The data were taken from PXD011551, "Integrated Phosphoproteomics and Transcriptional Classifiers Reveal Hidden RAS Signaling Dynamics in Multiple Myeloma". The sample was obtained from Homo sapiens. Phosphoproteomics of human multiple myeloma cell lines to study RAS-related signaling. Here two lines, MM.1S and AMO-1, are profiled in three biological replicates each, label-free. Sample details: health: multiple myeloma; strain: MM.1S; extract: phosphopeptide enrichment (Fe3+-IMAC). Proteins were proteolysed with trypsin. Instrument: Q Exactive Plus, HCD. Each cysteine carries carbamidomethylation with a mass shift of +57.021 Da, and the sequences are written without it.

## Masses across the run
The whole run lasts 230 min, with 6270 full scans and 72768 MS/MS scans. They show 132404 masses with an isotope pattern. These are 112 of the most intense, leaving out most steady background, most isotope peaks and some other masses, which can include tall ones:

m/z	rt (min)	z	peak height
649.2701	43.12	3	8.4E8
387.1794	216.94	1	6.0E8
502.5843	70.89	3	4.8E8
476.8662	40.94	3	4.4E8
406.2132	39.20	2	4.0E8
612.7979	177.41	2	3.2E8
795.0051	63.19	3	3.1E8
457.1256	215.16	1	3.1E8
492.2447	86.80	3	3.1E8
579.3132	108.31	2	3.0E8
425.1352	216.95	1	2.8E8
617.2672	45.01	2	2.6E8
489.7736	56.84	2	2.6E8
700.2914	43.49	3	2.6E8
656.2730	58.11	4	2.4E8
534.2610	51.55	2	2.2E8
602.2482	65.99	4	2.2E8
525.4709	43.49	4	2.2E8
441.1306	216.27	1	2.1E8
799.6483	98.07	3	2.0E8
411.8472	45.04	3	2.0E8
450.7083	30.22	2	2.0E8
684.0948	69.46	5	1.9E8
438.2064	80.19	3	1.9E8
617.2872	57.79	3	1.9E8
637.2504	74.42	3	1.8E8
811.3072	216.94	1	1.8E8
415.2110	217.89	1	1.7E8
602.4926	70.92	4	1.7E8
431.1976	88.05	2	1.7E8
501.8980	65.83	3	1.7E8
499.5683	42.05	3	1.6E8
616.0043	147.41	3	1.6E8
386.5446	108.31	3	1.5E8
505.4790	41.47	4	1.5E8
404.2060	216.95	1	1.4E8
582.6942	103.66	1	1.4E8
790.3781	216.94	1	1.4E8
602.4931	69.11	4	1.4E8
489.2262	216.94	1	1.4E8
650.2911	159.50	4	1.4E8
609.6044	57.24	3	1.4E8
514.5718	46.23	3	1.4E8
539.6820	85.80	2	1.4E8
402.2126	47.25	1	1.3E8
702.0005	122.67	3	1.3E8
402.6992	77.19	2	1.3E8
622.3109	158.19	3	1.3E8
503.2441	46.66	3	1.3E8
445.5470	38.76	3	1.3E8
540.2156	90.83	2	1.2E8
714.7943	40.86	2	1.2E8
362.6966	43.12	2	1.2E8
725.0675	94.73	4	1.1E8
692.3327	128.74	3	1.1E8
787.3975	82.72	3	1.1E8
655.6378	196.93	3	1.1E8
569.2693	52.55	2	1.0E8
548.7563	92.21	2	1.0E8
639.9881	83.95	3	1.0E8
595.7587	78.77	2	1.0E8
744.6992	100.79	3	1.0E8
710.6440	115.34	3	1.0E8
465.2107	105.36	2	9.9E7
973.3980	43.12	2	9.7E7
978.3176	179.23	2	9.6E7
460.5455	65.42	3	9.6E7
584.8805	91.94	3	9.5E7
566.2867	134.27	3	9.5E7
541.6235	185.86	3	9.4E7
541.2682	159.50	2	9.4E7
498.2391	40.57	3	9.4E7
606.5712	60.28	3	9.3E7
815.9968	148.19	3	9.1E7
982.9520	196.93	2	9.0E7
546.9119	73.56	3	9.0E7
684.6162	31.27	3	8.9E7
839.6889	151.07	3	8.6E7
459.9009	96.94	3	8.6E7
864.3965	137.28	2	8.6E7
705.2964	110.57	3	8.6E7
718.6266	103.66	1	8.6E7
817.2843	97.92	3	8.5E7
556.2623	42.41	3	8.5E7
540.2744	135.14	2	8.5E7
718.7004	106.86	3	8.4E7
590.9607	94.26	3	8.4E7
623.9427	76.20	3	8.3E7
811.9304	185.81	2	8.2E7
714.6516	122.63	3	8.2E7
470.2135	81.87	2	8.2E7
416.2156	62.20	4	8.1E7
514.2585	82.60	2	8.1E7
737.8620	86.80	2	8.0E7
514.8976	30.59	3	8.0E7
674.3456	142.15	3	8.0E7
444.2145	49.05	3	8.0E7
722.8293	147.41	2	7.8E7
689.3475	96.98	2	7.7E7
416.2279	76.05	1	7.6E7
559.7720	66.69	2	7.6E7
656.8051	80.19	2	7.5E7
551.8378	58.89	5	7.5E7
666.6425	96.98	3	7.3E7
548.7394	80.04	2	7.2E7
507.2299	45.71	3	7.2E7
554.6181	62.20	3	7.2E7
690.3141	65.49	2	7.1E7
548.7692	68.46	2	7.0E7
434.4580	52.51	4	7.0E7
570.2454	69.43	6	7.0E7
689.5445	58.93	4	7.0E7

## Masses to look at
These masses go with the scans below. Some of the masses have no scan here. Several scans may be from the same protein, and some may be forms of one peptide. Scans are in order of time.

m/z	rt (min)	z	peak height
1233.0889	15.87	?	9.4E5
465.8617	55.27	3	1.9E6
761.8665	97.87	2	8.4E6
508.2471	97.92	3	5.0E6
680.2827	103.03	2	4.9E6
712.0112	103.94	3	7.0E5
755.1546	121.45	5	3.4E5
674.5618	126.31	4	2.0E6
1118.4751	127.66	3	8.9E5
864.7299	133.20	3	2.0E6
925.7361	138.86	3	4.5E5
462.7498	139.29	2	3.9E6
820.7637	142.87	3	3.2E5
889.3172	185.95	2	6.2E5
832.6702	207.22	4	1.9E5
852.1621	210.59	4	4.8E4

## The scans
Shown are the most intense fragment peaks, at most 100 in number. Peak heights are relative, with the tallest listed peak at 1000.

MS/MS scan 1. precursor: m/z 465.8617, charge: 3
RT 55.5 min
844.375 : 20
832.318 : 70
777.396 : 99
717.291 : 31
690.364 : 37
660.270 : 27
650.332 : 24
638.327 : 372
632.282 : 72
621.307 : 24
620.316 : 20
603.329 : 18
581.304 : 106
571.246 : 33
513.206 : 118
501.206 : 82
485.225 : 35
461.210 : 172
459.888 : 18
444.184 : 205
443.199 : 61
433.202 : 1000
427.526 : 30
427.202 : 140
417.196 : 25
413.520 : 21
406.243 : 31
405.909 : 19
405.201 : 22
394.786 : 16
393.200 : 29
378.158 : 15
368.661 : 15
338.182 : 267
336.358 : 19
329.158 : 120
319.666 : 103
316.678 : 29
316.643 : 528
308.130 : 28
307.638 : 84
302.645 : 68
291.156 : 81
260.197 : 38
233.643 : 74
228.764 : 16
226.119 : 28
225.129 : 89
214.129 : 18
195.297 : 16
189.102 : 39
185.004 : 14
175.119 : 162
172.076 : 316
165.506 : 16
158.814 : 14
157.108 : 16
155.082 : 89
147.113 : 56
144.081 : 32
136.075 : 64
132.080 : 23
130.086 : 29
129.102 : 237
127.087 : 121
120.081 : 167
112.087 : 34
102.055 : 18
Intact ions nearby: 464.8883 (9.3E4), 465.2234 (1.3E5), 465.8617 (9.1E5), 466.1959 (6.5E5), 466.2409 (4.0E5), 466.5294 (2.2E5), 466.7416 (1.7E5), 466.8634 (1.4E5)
First choice: RGDDS[+79.9663]FGDKYR (0.99)
Protein: Eukaryotic translation initiation factor 4B (EIF4B, P23588)
Fragment matches: 433.20 is p-H3PO4^3, 638.33 is y(5), 338.18 is y(2), 444.18 is b(4), 120.08 is F immonium, 175.12 is y(1), 329.16 is b(3), 513.21 is b(5)-H3PO4, 581.30 is y(4), 319.67 is y(5)^2, 225.13 is y(3)-NH3^2, 291.16 is y(4)^2, 233.64 is y(3)^2, 832.32 is b(8)-H3PO4, 136.08 is Y immonium, 485.23 is y(8)-H3PO4^2, 112.09 is R-NH3 immonium, 571.25 is y(10)-H3PO4^2, 717.29 is b(7)-H3PO4, 393.20 is y(6)^2, 660.27 is b(6)-H3PO4, 620.32 is y(5)-H2O, 214.13 is b(2), 157.11 is y(1)-H2O

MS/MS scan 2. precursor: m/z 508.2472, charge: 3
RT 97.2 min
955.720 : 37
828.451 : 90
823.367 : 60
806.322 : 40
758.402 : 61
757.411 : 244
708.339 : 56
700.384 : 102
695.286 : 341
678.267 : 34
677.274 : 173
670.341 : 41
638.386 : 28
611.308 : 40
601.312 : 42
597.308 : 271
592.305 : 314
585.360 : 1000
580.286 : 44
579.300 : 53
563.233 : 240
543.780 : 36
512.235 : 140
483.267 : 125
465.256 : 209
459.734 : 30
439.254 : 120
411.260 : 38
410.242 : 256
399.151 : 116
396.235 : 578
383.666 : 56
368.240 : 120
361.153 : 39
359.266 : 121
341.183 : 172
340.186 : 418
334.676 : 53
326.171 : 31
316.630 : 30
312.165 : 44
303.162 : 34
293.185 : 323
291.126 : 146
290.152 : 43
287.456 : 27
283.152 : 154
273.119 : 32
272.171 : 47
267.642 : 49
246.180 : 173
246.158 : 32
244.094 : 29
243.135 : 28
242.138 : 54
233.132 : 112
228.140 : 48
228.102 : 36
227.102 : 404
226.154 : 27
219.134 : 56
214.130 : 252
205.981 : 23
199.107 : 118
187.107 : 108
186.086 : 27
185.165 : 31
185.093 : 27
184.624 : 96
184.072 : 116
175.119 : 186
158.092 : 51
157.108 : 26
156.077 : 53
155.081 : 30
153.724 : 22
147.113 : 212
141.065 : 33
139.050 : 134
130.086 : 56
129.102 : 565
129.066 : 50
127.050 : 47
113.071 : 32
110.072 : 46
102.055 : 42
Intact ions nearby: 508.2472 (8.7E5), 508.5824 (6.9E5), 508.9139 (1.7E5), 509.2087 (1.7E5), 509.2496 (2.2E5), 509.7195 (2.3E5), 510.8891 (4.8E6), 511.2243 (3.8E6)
First choice: RGS[+79.9663]LSNAGDPEIVK (0.99)
Protein: Nardilysin (NRDC, O43847)
Fragment matches: 585.36 is y(5), 396.24 is b(4)-H3PO4, 129.10 is y(1)-H2O, 340.19 is internal PEI, 227.10 is internal PE, 695.29 is b(6), 293.19 is y(5)^2, 597.31 is b(6)-H3PO4, 214.13 is b(2), 757.41 is y(7), 563.23 is b(5)-H2O, 147.11 is y(1), 246.18 is y(2), 677.27 is b(6)-H2O, 283.15 is b(3)-H3PO4, 291.13 is b(5)^2, 483.27 is b(5)-H3PO4, 359.27 is y(3), 439.25 is internal PEIV, 199.11 is internal PE-CO, 399.15 is internal GDPE, 700.38 is y(6), 828.45 is y(8), 130.09 is y(1)-NH3, 383.67 is b(7)^2, 242.14 is b(5)-H3PO4^2, 334.68 is b(7)-H3PO4^2, 158.09 is internal NA-CO, 129.07 is internal AG, 102.06 is E immonium, 806.32 is b(8)-NH3, 678.27 is b(6)-NH3, 273.12 is internal SNA, 244.09 is internal AGD, 243.14 is internal EI, 186.09 is internal NA

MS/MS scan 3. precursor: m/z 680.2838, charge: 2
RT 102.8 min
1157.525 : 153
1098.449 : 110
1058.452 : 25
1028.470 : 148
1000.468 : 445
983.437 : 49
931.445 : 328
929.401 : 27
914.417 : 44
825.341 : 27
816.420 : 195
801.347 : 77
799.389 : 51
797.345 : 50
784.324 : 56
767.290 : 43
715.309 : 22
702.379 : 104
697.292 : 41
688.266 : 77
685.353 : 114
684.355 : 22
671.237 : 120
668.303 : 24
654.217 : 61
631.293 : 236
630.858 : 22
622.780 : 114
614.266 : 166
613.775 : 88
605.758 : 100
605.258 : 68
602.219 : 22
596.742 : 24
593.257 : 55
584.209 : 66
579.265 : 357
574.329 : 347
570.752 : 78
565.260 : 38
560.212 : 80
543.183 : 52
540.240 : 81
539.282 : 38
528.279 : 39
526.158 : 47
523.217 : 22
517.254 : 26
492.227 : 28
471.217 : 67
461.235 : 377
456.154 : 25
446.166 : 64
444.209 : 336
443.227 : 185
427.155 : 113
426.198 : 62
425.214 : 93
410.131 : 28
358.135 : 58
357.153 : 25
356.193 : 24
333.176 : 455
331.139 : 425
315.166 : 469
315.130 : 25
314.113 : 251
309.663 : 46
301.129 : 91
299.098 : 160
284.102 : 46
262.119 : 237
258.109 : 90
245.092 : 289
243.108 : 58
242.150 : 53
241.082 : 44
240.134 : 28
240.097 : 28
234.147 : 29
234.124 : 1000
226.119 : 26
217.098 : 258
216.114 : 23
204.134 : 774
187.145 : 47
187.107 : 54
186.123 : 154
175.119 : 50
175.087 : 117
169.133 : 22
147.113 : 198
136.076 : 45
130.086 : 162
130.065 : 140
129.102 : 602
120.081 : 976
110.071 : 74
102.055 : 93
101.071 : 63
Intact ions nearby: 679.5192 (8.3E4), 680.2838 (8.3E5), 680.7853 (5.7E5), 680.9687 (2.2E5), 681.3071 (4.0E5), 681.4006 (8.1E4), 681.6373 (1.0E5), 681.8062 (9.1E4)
First choice: NFS[+79.9663]DNQLQEGK (0.99)
Protein: Transgelin-2 (TAGLN2, P37802)
Fragment matches: 234.12 is a(2), 120.08 is F immonium, 204.13 is y(2), 129.10 is y(1)-H2O, 315.17 is y(3)-H2O, 333.18 is y(3), 1000.47 is y(9)-H3PO4, 331.14 is b(3)-H3PO4, 461.24 is y(4), 444.21 is y(4)-NH3, 931.45 is y(8), 245.09 is b(2)-NH3, 262.12 is b(2), 631.29 is p-H3PO4^2, 147.11 is y(1), 816.42 is y(7), 443.23 is y(4)-H2O, 130.09 is y(1)-NH3, 186.12 is y(2)-H2O, 685.35 is y(6)-NH3, 1098.45 is y(9), 702.38 is y(6), 102.06 is E immonium, 258.11 is internal QE, 560.21 is b(5)-H3PO4, 801.35 is b(7)-H3PO4, 688.27 is b(6)-H3PO4, 471.22 is internal DNQL, 446.17 is b(4)-H3PO4, 101.07 is Q immonium, 358.14 is internal DNQ, 243.11 is internal NQ, 187.11 is y(2)-NH3, 242.15 is internal QL, 799.39 is y(7)-NH3, 914.42 is y(8)-NH3, 240.10 is internal QE-H2O, 1058.45 is b(9)-H3PO4, 315.13 is internal QEG, 356.19 is internal NQL

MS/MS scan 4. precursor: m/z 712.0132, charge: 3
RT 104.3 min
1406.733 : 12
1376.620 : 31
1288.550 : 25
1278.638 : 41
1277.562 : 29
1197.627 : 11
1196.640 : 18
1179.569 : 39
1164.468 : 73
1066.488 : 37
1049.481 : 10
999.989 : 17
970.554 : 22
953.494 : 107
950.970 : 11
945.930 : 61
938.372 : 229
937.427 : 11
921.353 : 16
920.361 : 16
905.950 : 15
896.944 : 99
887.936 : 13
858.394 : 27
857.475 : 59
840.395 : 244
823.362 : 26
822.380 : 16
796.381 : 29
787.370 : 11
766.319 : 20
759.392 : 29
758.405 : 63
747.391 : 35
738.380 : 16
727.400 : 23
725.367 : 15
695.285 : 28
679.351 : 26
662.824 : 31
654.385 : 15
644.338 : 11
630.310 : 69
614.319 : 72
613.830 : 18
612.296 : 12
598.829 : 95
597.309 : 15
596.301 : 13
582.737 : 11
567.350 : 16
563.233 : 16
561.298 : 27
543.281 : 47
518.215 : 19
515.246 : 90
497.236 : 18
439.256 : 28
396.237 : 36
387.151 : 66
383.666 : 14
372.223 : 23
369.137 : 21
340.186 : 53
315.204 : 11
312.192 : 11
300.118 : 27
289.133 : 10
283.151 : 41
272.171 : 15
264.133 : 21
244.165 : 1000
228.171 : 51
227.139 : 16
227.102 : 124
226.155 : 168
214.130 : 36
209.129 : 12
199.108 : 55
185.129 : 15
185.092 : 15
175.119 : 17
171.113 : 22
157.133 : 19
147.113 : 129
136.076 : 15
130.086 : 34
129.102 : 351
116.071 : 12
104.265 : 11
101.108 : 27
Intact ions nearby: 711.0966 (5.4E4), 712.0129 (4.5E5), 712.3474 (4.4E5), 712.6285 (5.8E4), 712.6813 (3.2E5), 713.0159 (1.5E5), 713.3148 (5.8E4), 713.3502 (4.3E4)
Compared with scan 2, this peptide measures about 611.30 Da heavier. Shared peaks include that scan's b(2), b(6), b(7)^2 and y(1). Moved by the same mass, divided by the ion's charge: scan 2's y(2) to 857.48 (y(8) here), y(3) to 970.55 (y(9) here), y(5)^2 to 598.83 (y(11)^2 here).
First choice: RGS[+79.9663]LSNAGDPEIVKSPSDPK (0.95)
Protein: Nardilysin (NRDC, O43847)
Fragment matches: 244.17 is y(2), 129.10 is y(1)-H2O, 840.40 is b(9)-H3PO4, 938.37 is b(9), 226.16 is y(2)-H2O, 147.11 is y(1), 227.10 is internal PE, 896.94 is b(18)-H3PO4^2, 598.83 is y(11)^2, 1164.47 is b(11), 630.31 is y(6), 387.15 is internal SPSD, 758.41 is y(7), 945.93 is b(18)^2, 857.48 is y(8), 199.11 is internal PE-CO, 340.19 is internal PEI, 228.17 is internal VK, 543.28 is y(5), 1278.64 is b(13)-H3PO4, 283.15 is b(3)-H3PO4, 1179.57 is b(12)-H3PO4, 1066.49 is b(11)-H3PO4, 396.24 is b(4)-H3PO4, 214.13 is b(2), 747.39 is b(15)-H3PO4^2, 130.09 is y(1)-NH3, 1376.62 is b(13), 1277.56 is b(12), 796.38 is b(15)^2, 439.26 is internal PEIV, 695.29 is b(6), 101.11 is K immonium, 300.12 is internal PSD, 679.35 is p-H3PO4^3, 970.55 is y(9), 766.32 is b(7), 518.22 is b(10)^2, 227.14 is y(2)-NH3, 567.35 is internal PEIVK, 920.36 is b(9)-H2O, 921.35 is b(9)-NH3, 563.23 is b(5)-H2O, 597.31 is b(6)-H3PO4, 654.39 is internal PEIVKS, 185.09 is internal SP, 725.37 is b(8)-H3PO4, 383.67 is b(7)^2, 612.30 is y(6)-H2O, 1406.73 is b(14)-H3PO4, 937.43 is b(18)-NH3^2, 787.37 is b(15)-H2O^2, 582.74 is b(11)^2, 315.20 is internal VKS

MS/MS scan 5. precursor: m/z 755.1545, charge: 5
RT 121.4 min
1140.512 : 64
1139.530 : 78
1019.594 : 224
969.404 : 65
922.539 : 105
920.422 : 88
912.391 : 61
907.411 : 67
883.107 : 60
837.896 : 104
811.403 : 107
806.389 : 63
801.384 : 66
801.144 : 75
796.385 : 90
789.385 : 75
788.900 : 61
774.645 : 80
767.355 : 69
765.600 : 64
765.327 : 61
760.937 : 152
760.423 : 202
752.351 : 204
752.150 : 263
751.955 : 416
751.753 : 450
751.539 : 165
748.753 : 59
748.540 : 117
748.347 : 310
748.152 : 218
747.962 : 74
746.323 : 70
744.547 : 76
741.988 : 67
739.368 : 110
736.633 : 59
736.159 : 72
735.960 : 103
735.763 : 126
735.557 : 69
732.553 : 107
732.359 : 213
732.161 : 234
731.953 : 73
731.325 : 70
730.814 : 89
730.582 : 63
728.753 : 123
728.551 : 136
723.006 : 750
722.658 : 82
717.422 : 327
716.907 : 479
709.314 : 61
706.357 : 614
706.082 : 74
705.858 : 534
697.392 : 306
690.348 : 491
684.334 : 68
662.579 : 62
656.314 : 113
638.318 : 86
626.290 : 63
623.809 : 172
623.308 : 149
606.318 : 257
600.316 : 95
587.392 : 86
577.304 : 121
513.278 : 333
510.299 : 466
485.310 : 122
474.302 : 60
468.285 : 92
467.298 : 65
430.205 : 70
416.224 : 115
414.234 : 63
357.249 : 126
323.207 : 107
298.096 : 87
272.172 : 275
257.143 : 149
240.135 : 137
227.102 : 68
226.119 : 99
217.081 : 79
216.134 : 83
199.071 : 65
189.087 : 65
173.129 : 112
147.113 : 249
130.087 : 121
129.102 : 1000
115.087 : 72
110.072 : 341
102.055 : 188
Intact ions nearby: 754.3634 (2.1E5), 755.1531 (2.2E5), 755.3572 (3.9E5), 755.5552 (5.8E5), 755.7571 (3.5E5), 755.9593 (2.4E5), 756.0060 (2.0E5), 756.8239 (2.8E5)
First choice: ESEKS[+79.9663]LENETLNKEEDCHSPTSKPPKPDQPLK (0.70); alternatively ES[+79.9663]EKSLENETLNKEEDCHSPTSKPPKPDQPLK (0.10); alternatively ESEKSLENET[+79.9663]LNKEEDCHSPTSKPPKPDQPLK (0.05)
Protein: Eukaryotic translation initiation factor 4B (EIF4B, P23588)
Fragment matches (best match): 129.10 is y(1)-H2O, 716.91 is y(13)^2, 510.30 is y(9)^2, 751.75 is p-NH3^5, 751.96 is p-NH3^5 iso1, 110.07 is H immonium, 697.39 is y(6), 752.15 is p-NH3^5 iso2, 606.32 is y(16)^3, 147.11 is y(1), 1019.59 is y(9), 752.35 is p-NH3^5 iso3, 760.42 is y(14)^2, 102.06 is a(1), 751.54 is p-H2O^5, 357.25 is y(3), 735.76 is p-H3PO4^5 iso1, 485.31 is y(4), 130.09 is y(1)-NH3, 656.31 is b(6)-H3PO4, 811.40 is y(21)^3, 323.21 is internal KPP, 922.54 is y(8), 735.96 is p-H3PO4^5 iso2, 468.29 is y(4)-NH3, 217.08 is b(2), 736.16 is p-H3PO4^5 iso3, 735.56 is p-H3PO4^5, 467.30 is y(4)-H2O, 969.40 is b(16)-H2O^2, 189.09 is a(2), 199.07 is b(2)-H2O, 414.23 is internal PTSK, 912.39 is b(15)-NH3^2

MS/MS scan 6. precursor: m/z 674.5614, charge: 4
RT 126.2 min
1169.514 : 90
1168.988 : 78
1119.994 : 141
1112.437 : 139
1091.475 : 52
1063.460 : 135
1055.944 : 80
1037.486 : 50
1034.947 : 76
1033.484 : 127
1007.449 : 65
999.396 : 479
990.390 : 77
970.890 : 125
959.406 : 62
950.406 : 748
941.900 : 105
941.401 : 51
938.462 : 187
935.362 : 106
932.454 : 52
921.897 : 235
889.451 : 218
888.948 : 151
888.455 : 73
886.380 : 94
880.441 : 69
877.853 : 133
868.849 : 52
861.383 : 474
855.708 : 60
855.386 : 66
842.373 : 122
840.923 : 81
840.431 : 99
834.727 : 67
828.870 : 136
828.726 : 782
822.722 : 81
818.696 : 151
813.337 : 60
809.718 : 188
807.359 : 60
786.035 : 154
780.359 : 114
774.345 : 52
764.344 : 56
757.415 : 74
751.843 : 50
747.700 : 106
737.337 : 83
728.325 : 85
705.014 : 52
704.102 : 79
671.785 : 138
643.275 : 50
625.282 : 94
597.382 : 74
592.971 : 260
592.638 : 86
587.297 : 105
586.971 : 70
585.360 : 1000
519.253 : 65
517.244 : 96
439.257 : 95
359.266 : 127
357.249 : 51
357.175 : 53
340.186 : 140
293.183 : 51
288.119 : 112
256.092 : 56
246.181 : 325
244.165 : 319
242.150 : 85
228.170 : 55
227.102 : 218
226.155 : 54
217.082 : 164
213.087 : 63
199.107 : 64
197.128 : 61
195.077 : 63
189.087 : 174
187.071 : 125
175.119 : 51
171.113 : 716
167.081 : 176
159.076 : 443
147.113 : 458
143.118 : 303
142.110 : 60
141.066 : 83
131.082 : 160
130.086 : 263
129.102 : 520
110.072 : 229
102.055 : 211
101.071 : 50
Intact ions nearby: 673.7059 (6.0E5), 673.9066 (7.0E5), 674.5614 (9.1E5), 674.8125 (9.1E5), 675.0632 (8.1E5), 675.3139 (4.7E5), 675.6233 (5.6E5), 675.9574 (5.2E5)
First choice: LGADES[+79.9663]EEEGRRGSLSNAGDPEIVK (0.40); alternatively LGADESEEEGRRGSLS[+79.9663]NAGDPEIVK (0.35); alternatively LGADESEEEGRRGS[+79.9663]LSNAGDPEIVK (0.20)
Protein: Nardilysin (NRDC, O43847)
Fragment matches (best match): 585.36 is y(5), 171.11 is b(2), 129.10 is y(1)-H2O, 999.40 is b(10)-H3PO4, 861.38 is y(24)^3, 147.11 is y(1), 246.18 is y(2), 143.12 is a(2), 130.09 is y(1)-NH3, 102.06 is E immonium, 818.70 is y(22)^3, 1119.99 is b(22)-H3PO4^2, 340.19 is internal PEI, 359.27 is y(3), 842.37 is y(23)^3, 780.36 is y(21)^3, 439.26 is internal PEIV, 728.33 is b(14)-H3PO4^2, 242.15 is b(3), 737.34 is y(20)^3, 1055.94 is b(20)^2, 1168.99 is b(22)^2, 757.42 is y(7), 228.17 is y(2)-H2O, 357.18 is b(4), 293.18 is y(5)^2

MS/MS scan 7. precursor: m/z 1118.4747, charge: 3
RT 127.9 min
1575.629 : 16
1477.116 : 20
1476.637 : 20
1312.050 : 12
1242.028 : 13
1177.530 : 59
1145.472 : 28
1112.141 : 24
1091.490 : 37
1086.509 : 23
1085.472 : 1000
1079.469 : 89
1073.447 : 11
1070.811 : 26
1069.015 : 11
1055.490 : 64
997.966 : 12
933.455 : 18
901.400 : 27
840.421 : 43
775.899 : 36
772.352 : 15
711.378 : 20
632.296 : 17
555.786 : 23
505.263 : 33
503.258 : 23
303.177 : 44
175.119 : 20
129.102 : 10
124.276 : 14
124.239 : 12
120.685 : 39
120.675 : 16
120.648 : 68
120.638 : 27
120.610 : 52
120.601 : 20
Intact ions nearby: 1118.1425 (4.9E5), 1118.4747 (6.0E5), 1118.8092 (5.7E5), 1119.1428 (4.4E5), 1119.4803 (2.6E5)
First choice: not identified

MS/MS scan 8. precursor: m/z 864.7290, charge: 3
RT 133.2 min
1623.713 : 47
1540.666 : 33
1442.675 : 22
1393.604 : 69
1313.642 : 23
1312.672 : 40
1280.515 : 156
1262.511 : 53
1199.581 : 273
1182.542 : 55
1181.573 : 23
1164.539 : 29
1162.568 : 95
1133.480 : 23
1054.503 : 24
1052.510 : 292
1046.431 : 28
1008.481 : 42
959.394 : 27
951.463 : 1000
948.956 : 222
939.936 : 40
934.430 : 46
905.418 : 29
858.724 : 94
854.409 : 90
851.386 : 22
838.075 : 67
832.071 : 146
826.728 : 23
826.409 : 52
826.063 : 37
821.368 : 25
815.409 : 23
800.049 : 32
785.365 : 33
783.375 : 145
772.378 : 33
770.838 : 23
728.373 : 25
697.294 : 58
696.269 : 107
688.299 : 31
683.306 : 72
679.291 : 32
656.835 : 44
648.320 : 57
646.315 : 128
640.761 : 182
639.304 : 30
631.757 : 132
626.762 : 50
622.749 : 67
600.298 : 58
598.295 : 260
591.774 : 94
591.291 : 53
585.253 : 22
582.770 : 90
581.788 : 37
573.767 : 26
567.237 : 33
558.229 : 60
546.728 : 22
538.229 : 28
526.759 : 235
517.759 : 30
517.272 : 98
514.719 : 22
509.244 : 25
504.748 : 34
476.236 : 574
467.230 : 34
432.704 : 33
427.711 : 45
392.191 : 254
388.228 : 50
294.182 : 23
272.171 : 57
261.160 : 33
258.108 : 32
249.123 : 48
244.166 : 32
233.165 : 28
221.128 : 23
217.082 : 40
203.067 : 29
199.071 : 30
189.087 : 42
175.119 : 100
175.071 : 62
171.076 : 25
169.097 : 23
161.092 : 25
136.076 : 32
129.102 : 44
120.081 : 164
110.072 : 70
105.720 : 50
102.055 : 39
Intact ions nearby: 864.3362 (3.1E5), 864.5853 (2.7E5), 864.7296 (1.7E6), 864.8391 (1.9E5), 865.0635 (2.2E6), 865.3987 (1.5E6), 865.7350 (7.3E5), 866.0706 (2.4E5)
First choice: TSSPRS[+79.9663]PPSSSEIFTPAHEENVR (0.45); alternatively TSS[+79.9663]PRSPPSSSEIFTPAHEENVR (0.35); alternatively TS[+79.9663]SPRSPPSSSEIFTPAHEENVR (0.15)
Protein: Mapk-regulated corepressor-interacting protein 1 (MCRIP1, C9JLW8)
Fragment matches (best match): 951.46 is y(8), 476.24 is y(8)^2, 1052.51 is y(9), 1199.58 is y(10), 598.30 is b(6)-H3PO4, 392.19 is y(6)^2, 526.76 is y(9)^2, 948.96 is y(17)^2, 640.76 is b(12)^2, 120.08 is F immonium, 1280.52 is b(12), 832.07 is p-H3PO4^3, 783.38 is y(6), 631.76 is b(12)-H2O^2, 646.32 is y(5), 696.27 is b(6), 175.12 is y(1), 517.27 is y(4), 858.72 is p-H2O^3, 591.77 is b(12)-H3PO4^2, 854.41 is y(7), 110.07 is H immonium, 1393.60 is b(13), 175.07 is internal SS, 600.30 is y(10)^2, 648.32 is b(13)-H3PO4^2, 1182.54 is b(12)-H3PO4, 591.29 is y(10)-H2O^2, 1262.51 is b(12)-H2O, 388.23 is y(3), 249.12 is internal FT, 1623.71 is b(15)-H2O, 934.43 is y(8)-NH3, 427.71 is y(7)^2, 656.84 is y(11)^2, 189.09 is b(2), 1312.67 is y(11), 217.08 is internal SE, 102.06 is E immonium, 467.23 is y(8)-H2O^2, 772.38 is b(15)-H3PO4^2, 567.24 is b(11)-H2O^2, 261.16 is internal IF, 1540.67 is b(14), 258.11 is b(3)-H2O, 688.30 is b(13)-H2O^2, 199.07 is internal SE-H2O, 517.76 is y(9)-H2O^2, 1046.43 is b(10)-H2O, 233.17 is internal IF-CO, 959.39 is b(9)-H2O, 171.08 is b(2)-H2O, 161.09 is a(2), 821.37 is b(15)^2, 770.84 is b(14)^2, 221.13 is internal FT-CO, 169.10 is internal PA, 1181.57 is y(10)-H2O, 585.25 is internal PPSSSE

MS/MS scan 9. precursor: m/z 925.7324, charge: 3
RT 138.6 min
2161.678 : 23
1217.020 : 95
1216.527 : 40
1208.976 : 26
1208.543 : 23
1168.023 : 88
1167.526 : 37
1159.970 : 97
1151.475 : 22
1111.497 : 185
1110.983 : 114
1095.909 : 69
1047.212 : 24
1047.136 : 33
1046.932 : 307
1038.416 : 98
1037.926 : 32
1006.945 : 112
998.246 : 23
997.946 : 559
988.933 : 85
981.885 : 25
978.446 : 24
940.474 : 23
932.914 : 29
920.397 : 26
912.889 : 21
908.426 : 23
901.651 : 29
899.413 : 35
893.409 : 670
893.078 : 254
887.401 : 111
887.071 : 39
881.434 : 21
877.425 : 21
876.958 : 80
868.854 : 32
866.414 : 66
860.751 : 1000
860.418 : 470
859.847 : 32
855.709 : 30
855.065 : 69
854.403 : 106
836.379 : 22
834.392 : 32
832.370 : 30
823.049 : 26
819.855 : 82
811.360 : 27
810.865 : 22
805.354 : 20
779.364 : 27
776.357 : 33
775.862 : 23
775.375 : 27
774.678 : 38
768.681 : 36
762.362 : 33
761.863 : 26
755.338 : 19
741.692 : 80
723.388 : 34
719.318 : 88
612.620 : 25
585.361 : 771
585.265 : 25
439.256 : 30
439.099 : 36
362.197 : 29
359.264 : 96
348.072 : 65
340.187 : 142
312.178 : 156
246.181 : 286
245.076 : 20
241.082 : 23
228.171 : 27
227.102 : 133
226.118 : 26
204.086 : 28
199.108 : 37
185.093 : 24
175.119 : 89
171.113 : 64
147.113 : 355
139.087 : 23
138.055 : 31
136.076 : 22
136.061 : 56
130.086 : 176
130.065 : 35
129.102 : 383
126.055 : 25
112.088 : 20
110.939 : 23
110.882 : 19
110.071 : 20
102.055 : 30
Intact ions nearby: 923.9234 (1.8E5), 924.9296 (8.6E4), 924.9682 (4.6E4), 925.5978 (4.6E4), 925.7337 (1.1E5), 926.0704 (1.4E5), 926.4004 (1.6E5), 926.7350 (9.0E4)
Against scan 2, this peptide measures about 1252.46 Da heavier. Shared peaks include scan 2's y(1), y(2), y(3) and y(5).
First choice: LGADES[+79.9663]EEEGRRGSLS[+79.9663]NAGDPEIVK (0.50); alternatively LGADESEEEGRRGS[+79.9663]LS[+79.9663]NAGDPEIVK (0.25); alternatively LGADES[+79.9663]EEEGRRGS[+79.9663]LSNAGDPEIVK (0.10)
Protein: Nardilysin (NRDC, O43847)
Fragment matches (best match): 585.36 is y(5), 893.41 is p-H3PO4^3 iso1, 129.10 is y(1)-H2O, 147.11 is y(1), 1046.93 is b(20)-H3PO4^2, 246.18 is y(2), 893.08 is p-H3PO4^3, 130.09 is y(1)-NH3, 340.19 is internal PEI, 1038.42 is b(19)^2, 1159.97 is b(22)-H3PO4^2, 359.26 is y(3), 1217.02 is b(23)-H3PO4^2 iso1, 1095.91 is b(20)^2, 171.11 is b(2), 1216.53 is b(23)-H3PO4^2, 762.36 is y(14)^2 iso1, 102.06 is E immonium, 439.26 is internal PEIV, 228.17 is y(2)-H2O, 761.86 is y(14)^2, 1208.98 is b(22)^2, 112.09 is R-NH3 immonium

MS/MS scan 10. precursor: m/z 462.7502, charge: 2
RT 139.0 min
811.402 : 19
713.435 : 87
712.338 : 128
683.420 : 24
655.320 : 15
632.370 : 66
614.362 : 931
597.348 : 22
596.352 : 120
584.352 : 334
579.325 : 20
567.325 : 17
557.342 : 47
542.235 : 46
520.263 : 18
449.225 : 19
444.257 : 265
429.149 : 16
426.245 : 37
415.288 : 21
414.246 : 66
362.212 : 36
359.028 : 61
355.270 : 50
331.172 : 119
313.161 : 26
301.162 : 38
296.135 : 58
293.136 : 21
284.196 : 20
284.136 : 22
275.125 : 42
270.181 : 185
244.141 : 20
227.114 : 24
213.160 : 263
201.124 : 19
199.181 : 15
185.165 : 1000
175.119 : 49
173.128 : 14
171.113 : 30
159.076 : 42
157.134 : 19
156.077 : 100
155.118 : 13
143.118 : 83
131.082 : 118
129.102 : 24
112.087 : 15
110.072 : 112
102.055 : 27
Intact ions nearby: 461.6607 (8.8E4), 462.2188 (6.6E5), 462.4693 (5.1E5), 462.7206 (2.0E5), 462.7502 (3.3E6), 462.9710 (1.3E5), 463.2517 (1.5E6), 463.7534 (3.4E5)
First choice: LVGIISS[+79.9663]R (0.80); alternatively LVGIIS[+79.9663]SR (0.15)
Protein: Inosine-5'-monophosphate dehydrogenase 2 (IMPDH2, P12268)
Fragment matches (best match): 185.17 is a(2), 614.36 is y(6)-H3PO4, 444.26 is y(4)-H3PO4, 213.16 is b(2), 270.18 is b(3), 712.34 is y(6), 331.17 is y(3)-H3PO4, 713.44 is y(7)-H3PO4, 143.12 is internal GI-CO, 175.12 is y(1), 557.34 is y(5)-H3PO4, 542.24 is y(4), 171.11 is internal GI, 244.14 is y(2)-H3PO4, 284.20 is internal GII, 811.40 is y(7), 201.12 is internal IS, 429.15 is y(3), 112.09 is R-NH3 immonium, 655.32 is y(5), 173.13 is internal IS-CO

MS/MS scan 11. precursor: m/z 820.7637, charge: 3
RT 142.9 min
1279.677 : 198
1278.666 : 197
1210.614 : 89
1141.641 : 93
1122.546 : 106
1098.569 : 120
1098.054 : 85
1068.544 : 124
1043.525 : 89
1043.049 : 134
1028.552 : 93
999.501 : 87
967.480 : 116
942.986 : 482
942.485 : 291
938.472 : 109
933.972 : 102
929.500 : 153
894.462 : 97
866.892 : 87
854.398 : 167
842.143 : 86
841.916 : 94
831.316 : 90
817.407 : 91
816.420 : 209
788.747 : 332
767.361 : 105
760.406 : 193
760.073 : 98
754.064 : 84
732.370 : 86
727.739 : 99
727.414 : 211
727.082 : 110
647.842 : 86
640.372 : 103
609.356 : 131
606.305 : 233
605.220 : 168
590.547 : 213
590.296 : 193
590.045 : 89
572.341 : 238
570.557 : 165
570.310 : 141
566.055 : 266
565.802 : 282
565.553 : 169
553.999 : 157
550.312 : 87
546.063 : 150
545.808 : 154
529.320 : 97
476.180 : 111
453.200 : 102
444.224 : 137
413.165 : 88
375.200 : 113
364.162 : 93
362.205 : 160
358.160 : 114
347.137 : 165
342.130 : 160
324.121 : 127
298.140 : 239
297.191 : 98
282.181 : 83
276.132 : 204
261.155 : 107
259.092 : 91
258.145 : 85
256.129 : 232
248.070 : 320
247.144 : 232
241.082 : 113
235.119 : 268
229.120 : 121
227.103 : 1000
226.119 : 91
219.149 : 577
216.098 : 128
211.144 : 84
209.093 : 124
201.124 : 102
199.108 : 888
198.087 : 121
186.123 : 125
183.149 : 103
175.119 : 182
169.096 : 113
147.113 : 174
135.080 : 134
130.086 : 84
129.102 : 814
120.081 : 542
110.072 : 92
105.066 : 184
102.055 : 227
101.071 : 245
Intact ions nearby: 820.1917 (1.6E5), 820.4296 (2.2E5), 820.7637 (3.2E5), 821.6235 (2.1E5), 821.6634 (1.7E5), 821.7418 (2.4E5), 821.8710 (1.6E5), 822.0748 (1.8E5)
First choice: no confident match

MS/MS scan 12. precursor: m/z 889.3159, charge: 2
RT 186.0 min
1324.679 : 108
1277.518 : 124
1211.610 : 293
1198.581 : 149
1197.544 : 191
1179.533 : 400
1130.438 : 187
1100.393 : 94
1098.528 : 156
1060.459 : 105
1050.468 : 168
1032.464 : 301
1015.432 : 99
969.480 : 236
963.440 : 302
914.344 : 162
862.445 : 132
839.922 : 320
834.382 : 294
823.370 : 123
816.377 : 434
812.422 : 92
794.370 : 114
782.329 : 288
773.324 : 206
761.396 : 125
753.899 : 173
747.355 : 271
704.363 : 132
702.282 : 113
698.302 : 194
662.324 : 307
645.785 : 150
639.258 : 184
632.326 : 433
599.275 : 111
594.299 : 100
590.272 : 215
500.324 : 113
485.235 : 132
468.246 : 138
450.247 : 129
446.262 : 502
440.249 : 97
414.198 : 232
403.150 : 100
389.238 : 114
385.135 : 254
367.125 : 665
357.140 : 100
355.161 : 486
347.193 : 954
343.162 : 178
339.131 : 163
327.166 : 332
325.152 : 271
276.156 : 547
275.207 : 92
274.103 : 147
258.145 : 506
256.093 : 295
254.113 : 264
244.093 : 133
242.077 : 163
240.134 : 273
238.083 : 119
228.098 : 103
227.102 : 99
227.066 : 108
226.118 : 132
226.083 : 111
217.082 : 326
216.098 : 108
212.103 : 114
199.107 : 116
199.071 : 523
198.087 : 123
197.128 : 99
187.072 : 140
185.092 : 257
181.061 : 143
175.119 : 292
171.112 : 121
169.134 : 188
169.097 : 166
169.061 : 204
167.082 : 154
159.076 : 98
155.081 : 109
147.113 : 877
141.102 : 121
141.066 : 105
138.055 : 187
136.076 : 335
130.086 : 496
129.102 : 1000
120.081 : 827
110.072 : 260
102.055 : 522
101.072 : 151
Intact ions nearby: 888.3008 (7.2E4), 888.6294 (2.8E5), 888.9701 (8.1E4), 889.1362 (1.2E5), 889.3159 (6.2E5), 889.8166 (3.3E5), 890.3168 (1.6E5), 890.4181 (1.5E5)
First choice: EGSEFS[+79.9663]FS[+79.9663]DGEVAEK (0.90); alternatively EGS[+79.9663]EFSFS[+79.9663]DGEVAEK (0.05)
Protein: Serine/threonine-protein kinase RIO2 (RIOK2, Q9BVS4)
Fragment matches (best match): 129.10 is y(1)-H2O, 347.19 is y(3), 147.11 is y(1), 120.08 is F immonium, 276.16 is y(2), 102.06 is a(1), 258.15 is y(2)-H2O, 446.26 is y(4), 130.09 is y(1)-NH3, 816.38 is y(8)-H3PO4, 632.33 is y(6), 963.44 is y(9)-H3PO4, 256.09 is b(3)-H2O, 747.36 is y(7), 385.14 is b(4)-H2O, 169.06 is b(2)-H2O, 1130.44 is y(10)-H3PO4, 639.26 is y(11)-H3PO4^2, 914.34 is y(8), 274.10 is b(3), 187.07 is b(2), 1277.52 is y(11)-H3PO4, 403.15 is b(4), 159.08 is a(2)

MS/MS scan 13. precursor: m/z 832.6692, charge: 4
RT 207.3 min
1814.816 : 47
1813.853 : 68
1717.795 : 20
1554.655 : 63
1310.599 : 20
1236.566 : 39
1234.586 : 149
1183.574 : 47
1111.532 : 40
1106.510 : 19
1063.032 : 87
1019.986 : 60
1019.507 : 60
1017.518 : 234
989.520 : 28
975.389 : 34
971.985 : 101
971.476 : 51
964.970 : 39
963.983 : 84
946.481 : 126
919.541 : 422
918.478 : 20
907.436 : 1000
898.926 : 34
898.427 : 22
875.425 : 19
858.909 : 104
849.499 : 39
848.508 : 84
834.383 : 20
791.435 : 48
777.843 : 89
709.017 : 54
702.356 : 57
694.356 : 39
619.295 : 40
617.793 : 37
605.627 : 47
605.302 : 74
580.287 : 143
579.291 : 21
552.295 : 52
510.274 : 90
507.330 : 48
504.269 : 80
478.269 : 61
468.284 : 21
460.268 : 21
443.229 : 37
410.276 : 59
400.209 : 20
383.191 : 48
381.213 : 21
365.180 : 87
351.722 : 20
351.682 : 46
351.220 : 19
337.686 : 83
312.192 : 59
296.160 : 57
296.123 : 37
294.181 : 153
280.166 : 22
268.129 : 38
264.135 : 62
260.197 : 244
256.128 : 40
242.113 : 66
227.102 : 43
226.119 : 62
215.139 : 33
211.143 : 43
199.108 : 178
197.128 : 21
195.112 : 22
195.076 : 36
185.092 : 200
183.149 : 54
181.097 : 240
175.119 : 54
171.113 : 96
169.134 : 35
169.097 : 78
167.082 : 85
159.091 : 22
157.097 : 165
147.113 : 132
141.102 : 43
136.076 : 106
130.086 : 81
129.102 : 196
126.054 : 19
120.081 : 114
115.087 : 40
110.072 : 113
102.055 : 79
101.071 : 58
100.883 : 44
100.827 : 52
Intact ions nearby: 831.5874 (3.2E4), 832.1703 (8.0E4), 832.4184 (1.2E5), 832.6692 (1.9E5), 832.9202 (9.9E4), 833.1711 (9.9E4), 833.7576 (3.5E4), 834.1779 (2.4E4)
First choice: KVIS[+79.9663]PPPFAPSPTLPPTFHPEEFLDEDLK with an M+2 precursor (0.99)
Protein: Roquin-1 (RC3H1, Q5TC82)
Fragment matches: 907.44 is y(15)^2, 919.54 is b(9)-H3PO4, 260.20 is y(2), 181.10 is internal PT-H2O, 1017.52 is b(9), 185.09 is internal PS, 129.10 is y(1)-H2O, 199.11 is internal PT, 157.10 is internal PS-CO, 294.18 is internal PTL-H2O, 1234.59 is y(10), 580.29 is internal PPTFH, 147.11 is y(1), 946.48 is b(8), 120.08 is F immonium, 110.07 is H immonium, 858.91 is y(14)^2, 171.11 is internal PT-CO, 510.27 is internal PPPFA, 1063.03 is y(18)^2, 167.08 is internal PS-H2O, 963.98 is y(16)^2, 848.51 is b(8)-H3PO4, 130.09 is y(1)-NH3, 504.27 is y(4), 102.06 is E immonium, 169.10 is internal AP, 605.30 is b(5), 1813.85 is y(15), 312.19 is internal PTL, 410.28 is b(4)-H3PO4, 702.36 is b(6), 296.16 is internal PPT, 709.02 is y(18)^3, 383.19 is internal PSPT, 507.33 is b(5)-H3PO4, 1183.57 is b(11)-H2O, 351.68 is b(6)^2, 227.10 is internal PE, 211.14 is b(2)-NH3, 141.10 is internal AP-CO, 619.30 is y(5), 256.13 is internal APS, 617.79 is y(10)^2, 443.23 is internal PPTF, 898.93 is y(15)-NH3^2, 215.14 is internal TL, 989.52 is a(9), 195.11 is internal PP, 898.43 is y(15)-H2O^2, 197.13 is internal TL-H2O, 460.27 is b(9)-H3PO4^2, 351.72 is b(7)-H3PO4^2 iso1, 400.21 is b(7)^2, 875.43 is y(23)^3, 351.22 is b(7)-H3PO4^2

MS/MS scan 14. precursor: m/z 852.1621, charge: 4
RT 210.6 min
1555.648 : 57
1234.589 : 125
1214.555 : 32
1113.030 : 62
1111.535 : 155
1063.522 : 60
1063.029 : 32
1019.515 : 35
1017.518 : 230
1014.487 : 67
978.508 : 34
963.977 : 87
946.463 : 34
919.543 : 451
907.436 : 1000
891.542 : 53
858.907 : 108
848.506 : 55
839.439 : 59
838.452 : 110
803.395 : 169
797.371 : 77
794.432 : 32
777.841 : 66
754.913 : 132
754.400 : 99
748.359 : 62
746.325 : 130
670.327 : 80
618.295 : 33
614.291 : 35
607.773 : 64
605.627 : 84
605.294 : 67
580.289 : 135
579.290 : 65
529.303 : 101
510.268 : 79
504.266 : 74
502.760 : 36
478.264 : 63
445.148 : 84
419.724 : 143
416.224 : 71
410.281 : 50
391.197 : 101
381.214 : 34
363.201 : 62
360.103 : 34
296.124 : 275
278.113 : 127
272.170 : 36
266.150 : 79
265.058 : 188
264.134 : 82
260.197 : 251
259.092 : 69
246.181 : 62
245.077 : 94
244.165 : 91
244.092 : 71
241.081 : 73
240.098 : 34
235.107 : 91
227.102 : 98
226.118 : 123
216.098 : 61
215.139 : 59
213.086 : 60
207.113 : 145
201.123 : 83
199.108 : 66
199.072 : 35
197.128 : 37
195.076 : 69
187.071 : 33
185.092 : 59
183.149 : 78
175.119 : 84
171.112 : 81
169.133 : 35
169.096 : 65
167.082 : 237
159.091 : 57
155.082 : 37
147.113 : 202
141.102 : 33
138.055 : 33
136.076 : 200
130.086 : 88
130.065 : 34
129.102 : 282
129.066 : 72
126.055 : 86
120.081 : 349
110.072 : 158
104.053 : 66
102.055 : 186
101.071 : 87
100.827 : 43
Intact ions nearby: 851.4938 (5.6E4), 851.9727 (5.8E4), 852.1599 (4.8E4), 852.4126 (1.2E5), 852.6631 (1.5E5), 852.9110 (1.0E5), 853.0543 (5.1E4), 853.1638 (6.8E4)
First choice: KVIS[+79.9663]PPPFAPS[+79.9663]PTLPPTFHPEEFLDEDLK (0.90)
Protein: Roquin-1 (RC3H1, Q5TC82)
Fragment matches: 907.44 is y(15)^2, 919.54 is b(9)-H3PO4, 120.08 is F immonium, 129.10 is y(1)-H2O, 260.20 is y(2), 1017.52 is b(9), 147.11 is y(1), 102.06 is E immonium, 110.07 is H immonium, 580.29 is internal PPTFH, 1234.59 is y(10), 858.91 is y(14)^2, 130.09 is y(1)-NH3, 963.98 is y(16)^2, 510.27 is internal PPPFA, 504.27 is y(4), 1063.52 is y(18)^2 iso1, 848.51 is b(8)-H3PO4, 410.28 is b(4)-H3PO4, 360.10 is internal DED, 1063.03 is y(18)^2

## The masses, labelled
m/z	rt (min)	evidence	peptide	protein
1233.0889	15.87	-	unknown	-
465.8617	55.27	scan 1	RGDDS[+79.9663]FGDKYR	EIF4B
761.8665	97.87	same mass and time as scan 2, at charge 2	RGS[+79.9663]LSNAGDPEIVK	NRDC
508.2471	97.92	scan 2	RGS[+79.9663]LSNAGDPEIVK	NRDC
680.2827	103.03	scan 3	NFS[+79.9663]DNQLQEGK	TAGLN2
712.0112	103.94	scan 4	RGS[+79.9663]LSNAGDPEIVKSPSDPK	NRDC
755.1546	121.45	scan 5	ESEKS[+79.9663]LENETLNKEEDCHSPTSKPPKPDQPLK (site uncertain)	EIF4B
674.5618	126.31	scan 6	LGADES[+79.9663]EEEGRRGSLSNAGDPEIVK (site uncertain)	NRDC
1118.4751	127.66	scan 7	unknown	-
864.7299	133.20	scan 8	TSSPRS[+79.9663]PPSSSEIFTPAHEENVR (site uncertain)	MCRIP1
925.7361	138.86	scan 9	LGADES[+79.9663]EEEGRRGSLS[+79.9663]NAGDPEIVK (site uncertain)	NRDC
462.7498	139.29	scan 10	LVGIISS[+79.9663]R (site uncertain)	IMPDH2
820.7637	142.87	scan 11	unknown	-
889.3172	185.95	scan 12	EGSEFS[+79.9663]FS[+79.9663]DGEVAEK (site uncertain)	RIOK2
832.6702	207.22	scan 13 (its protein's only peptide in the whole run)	KVIS[+79.9663]PPPFAPSPTLPPTFHPEEFLDEDLK with an M+2 precursor	RC3H1 (rests on one peptide)
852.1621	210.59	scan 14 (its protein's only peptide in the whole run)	KVIS[+79.9663]PPPFAPS[+79.9663]PTLPPTFHPEEFLDEDLK	RC3H1 (rests on one peptide)

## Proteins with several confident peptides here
- Scans 1 and 5: 2 peptides of Eukaryotic translation initiation factor 4B (EIF4B, P23588). These scans cover residues 215-225 and 441-472 of its 611 residues.
- Scans 2, 4, 6 and 9: 3 peptides of Nardilysin (NRDC, O43847). These scans cover residues 81-111 of its 1151 residues.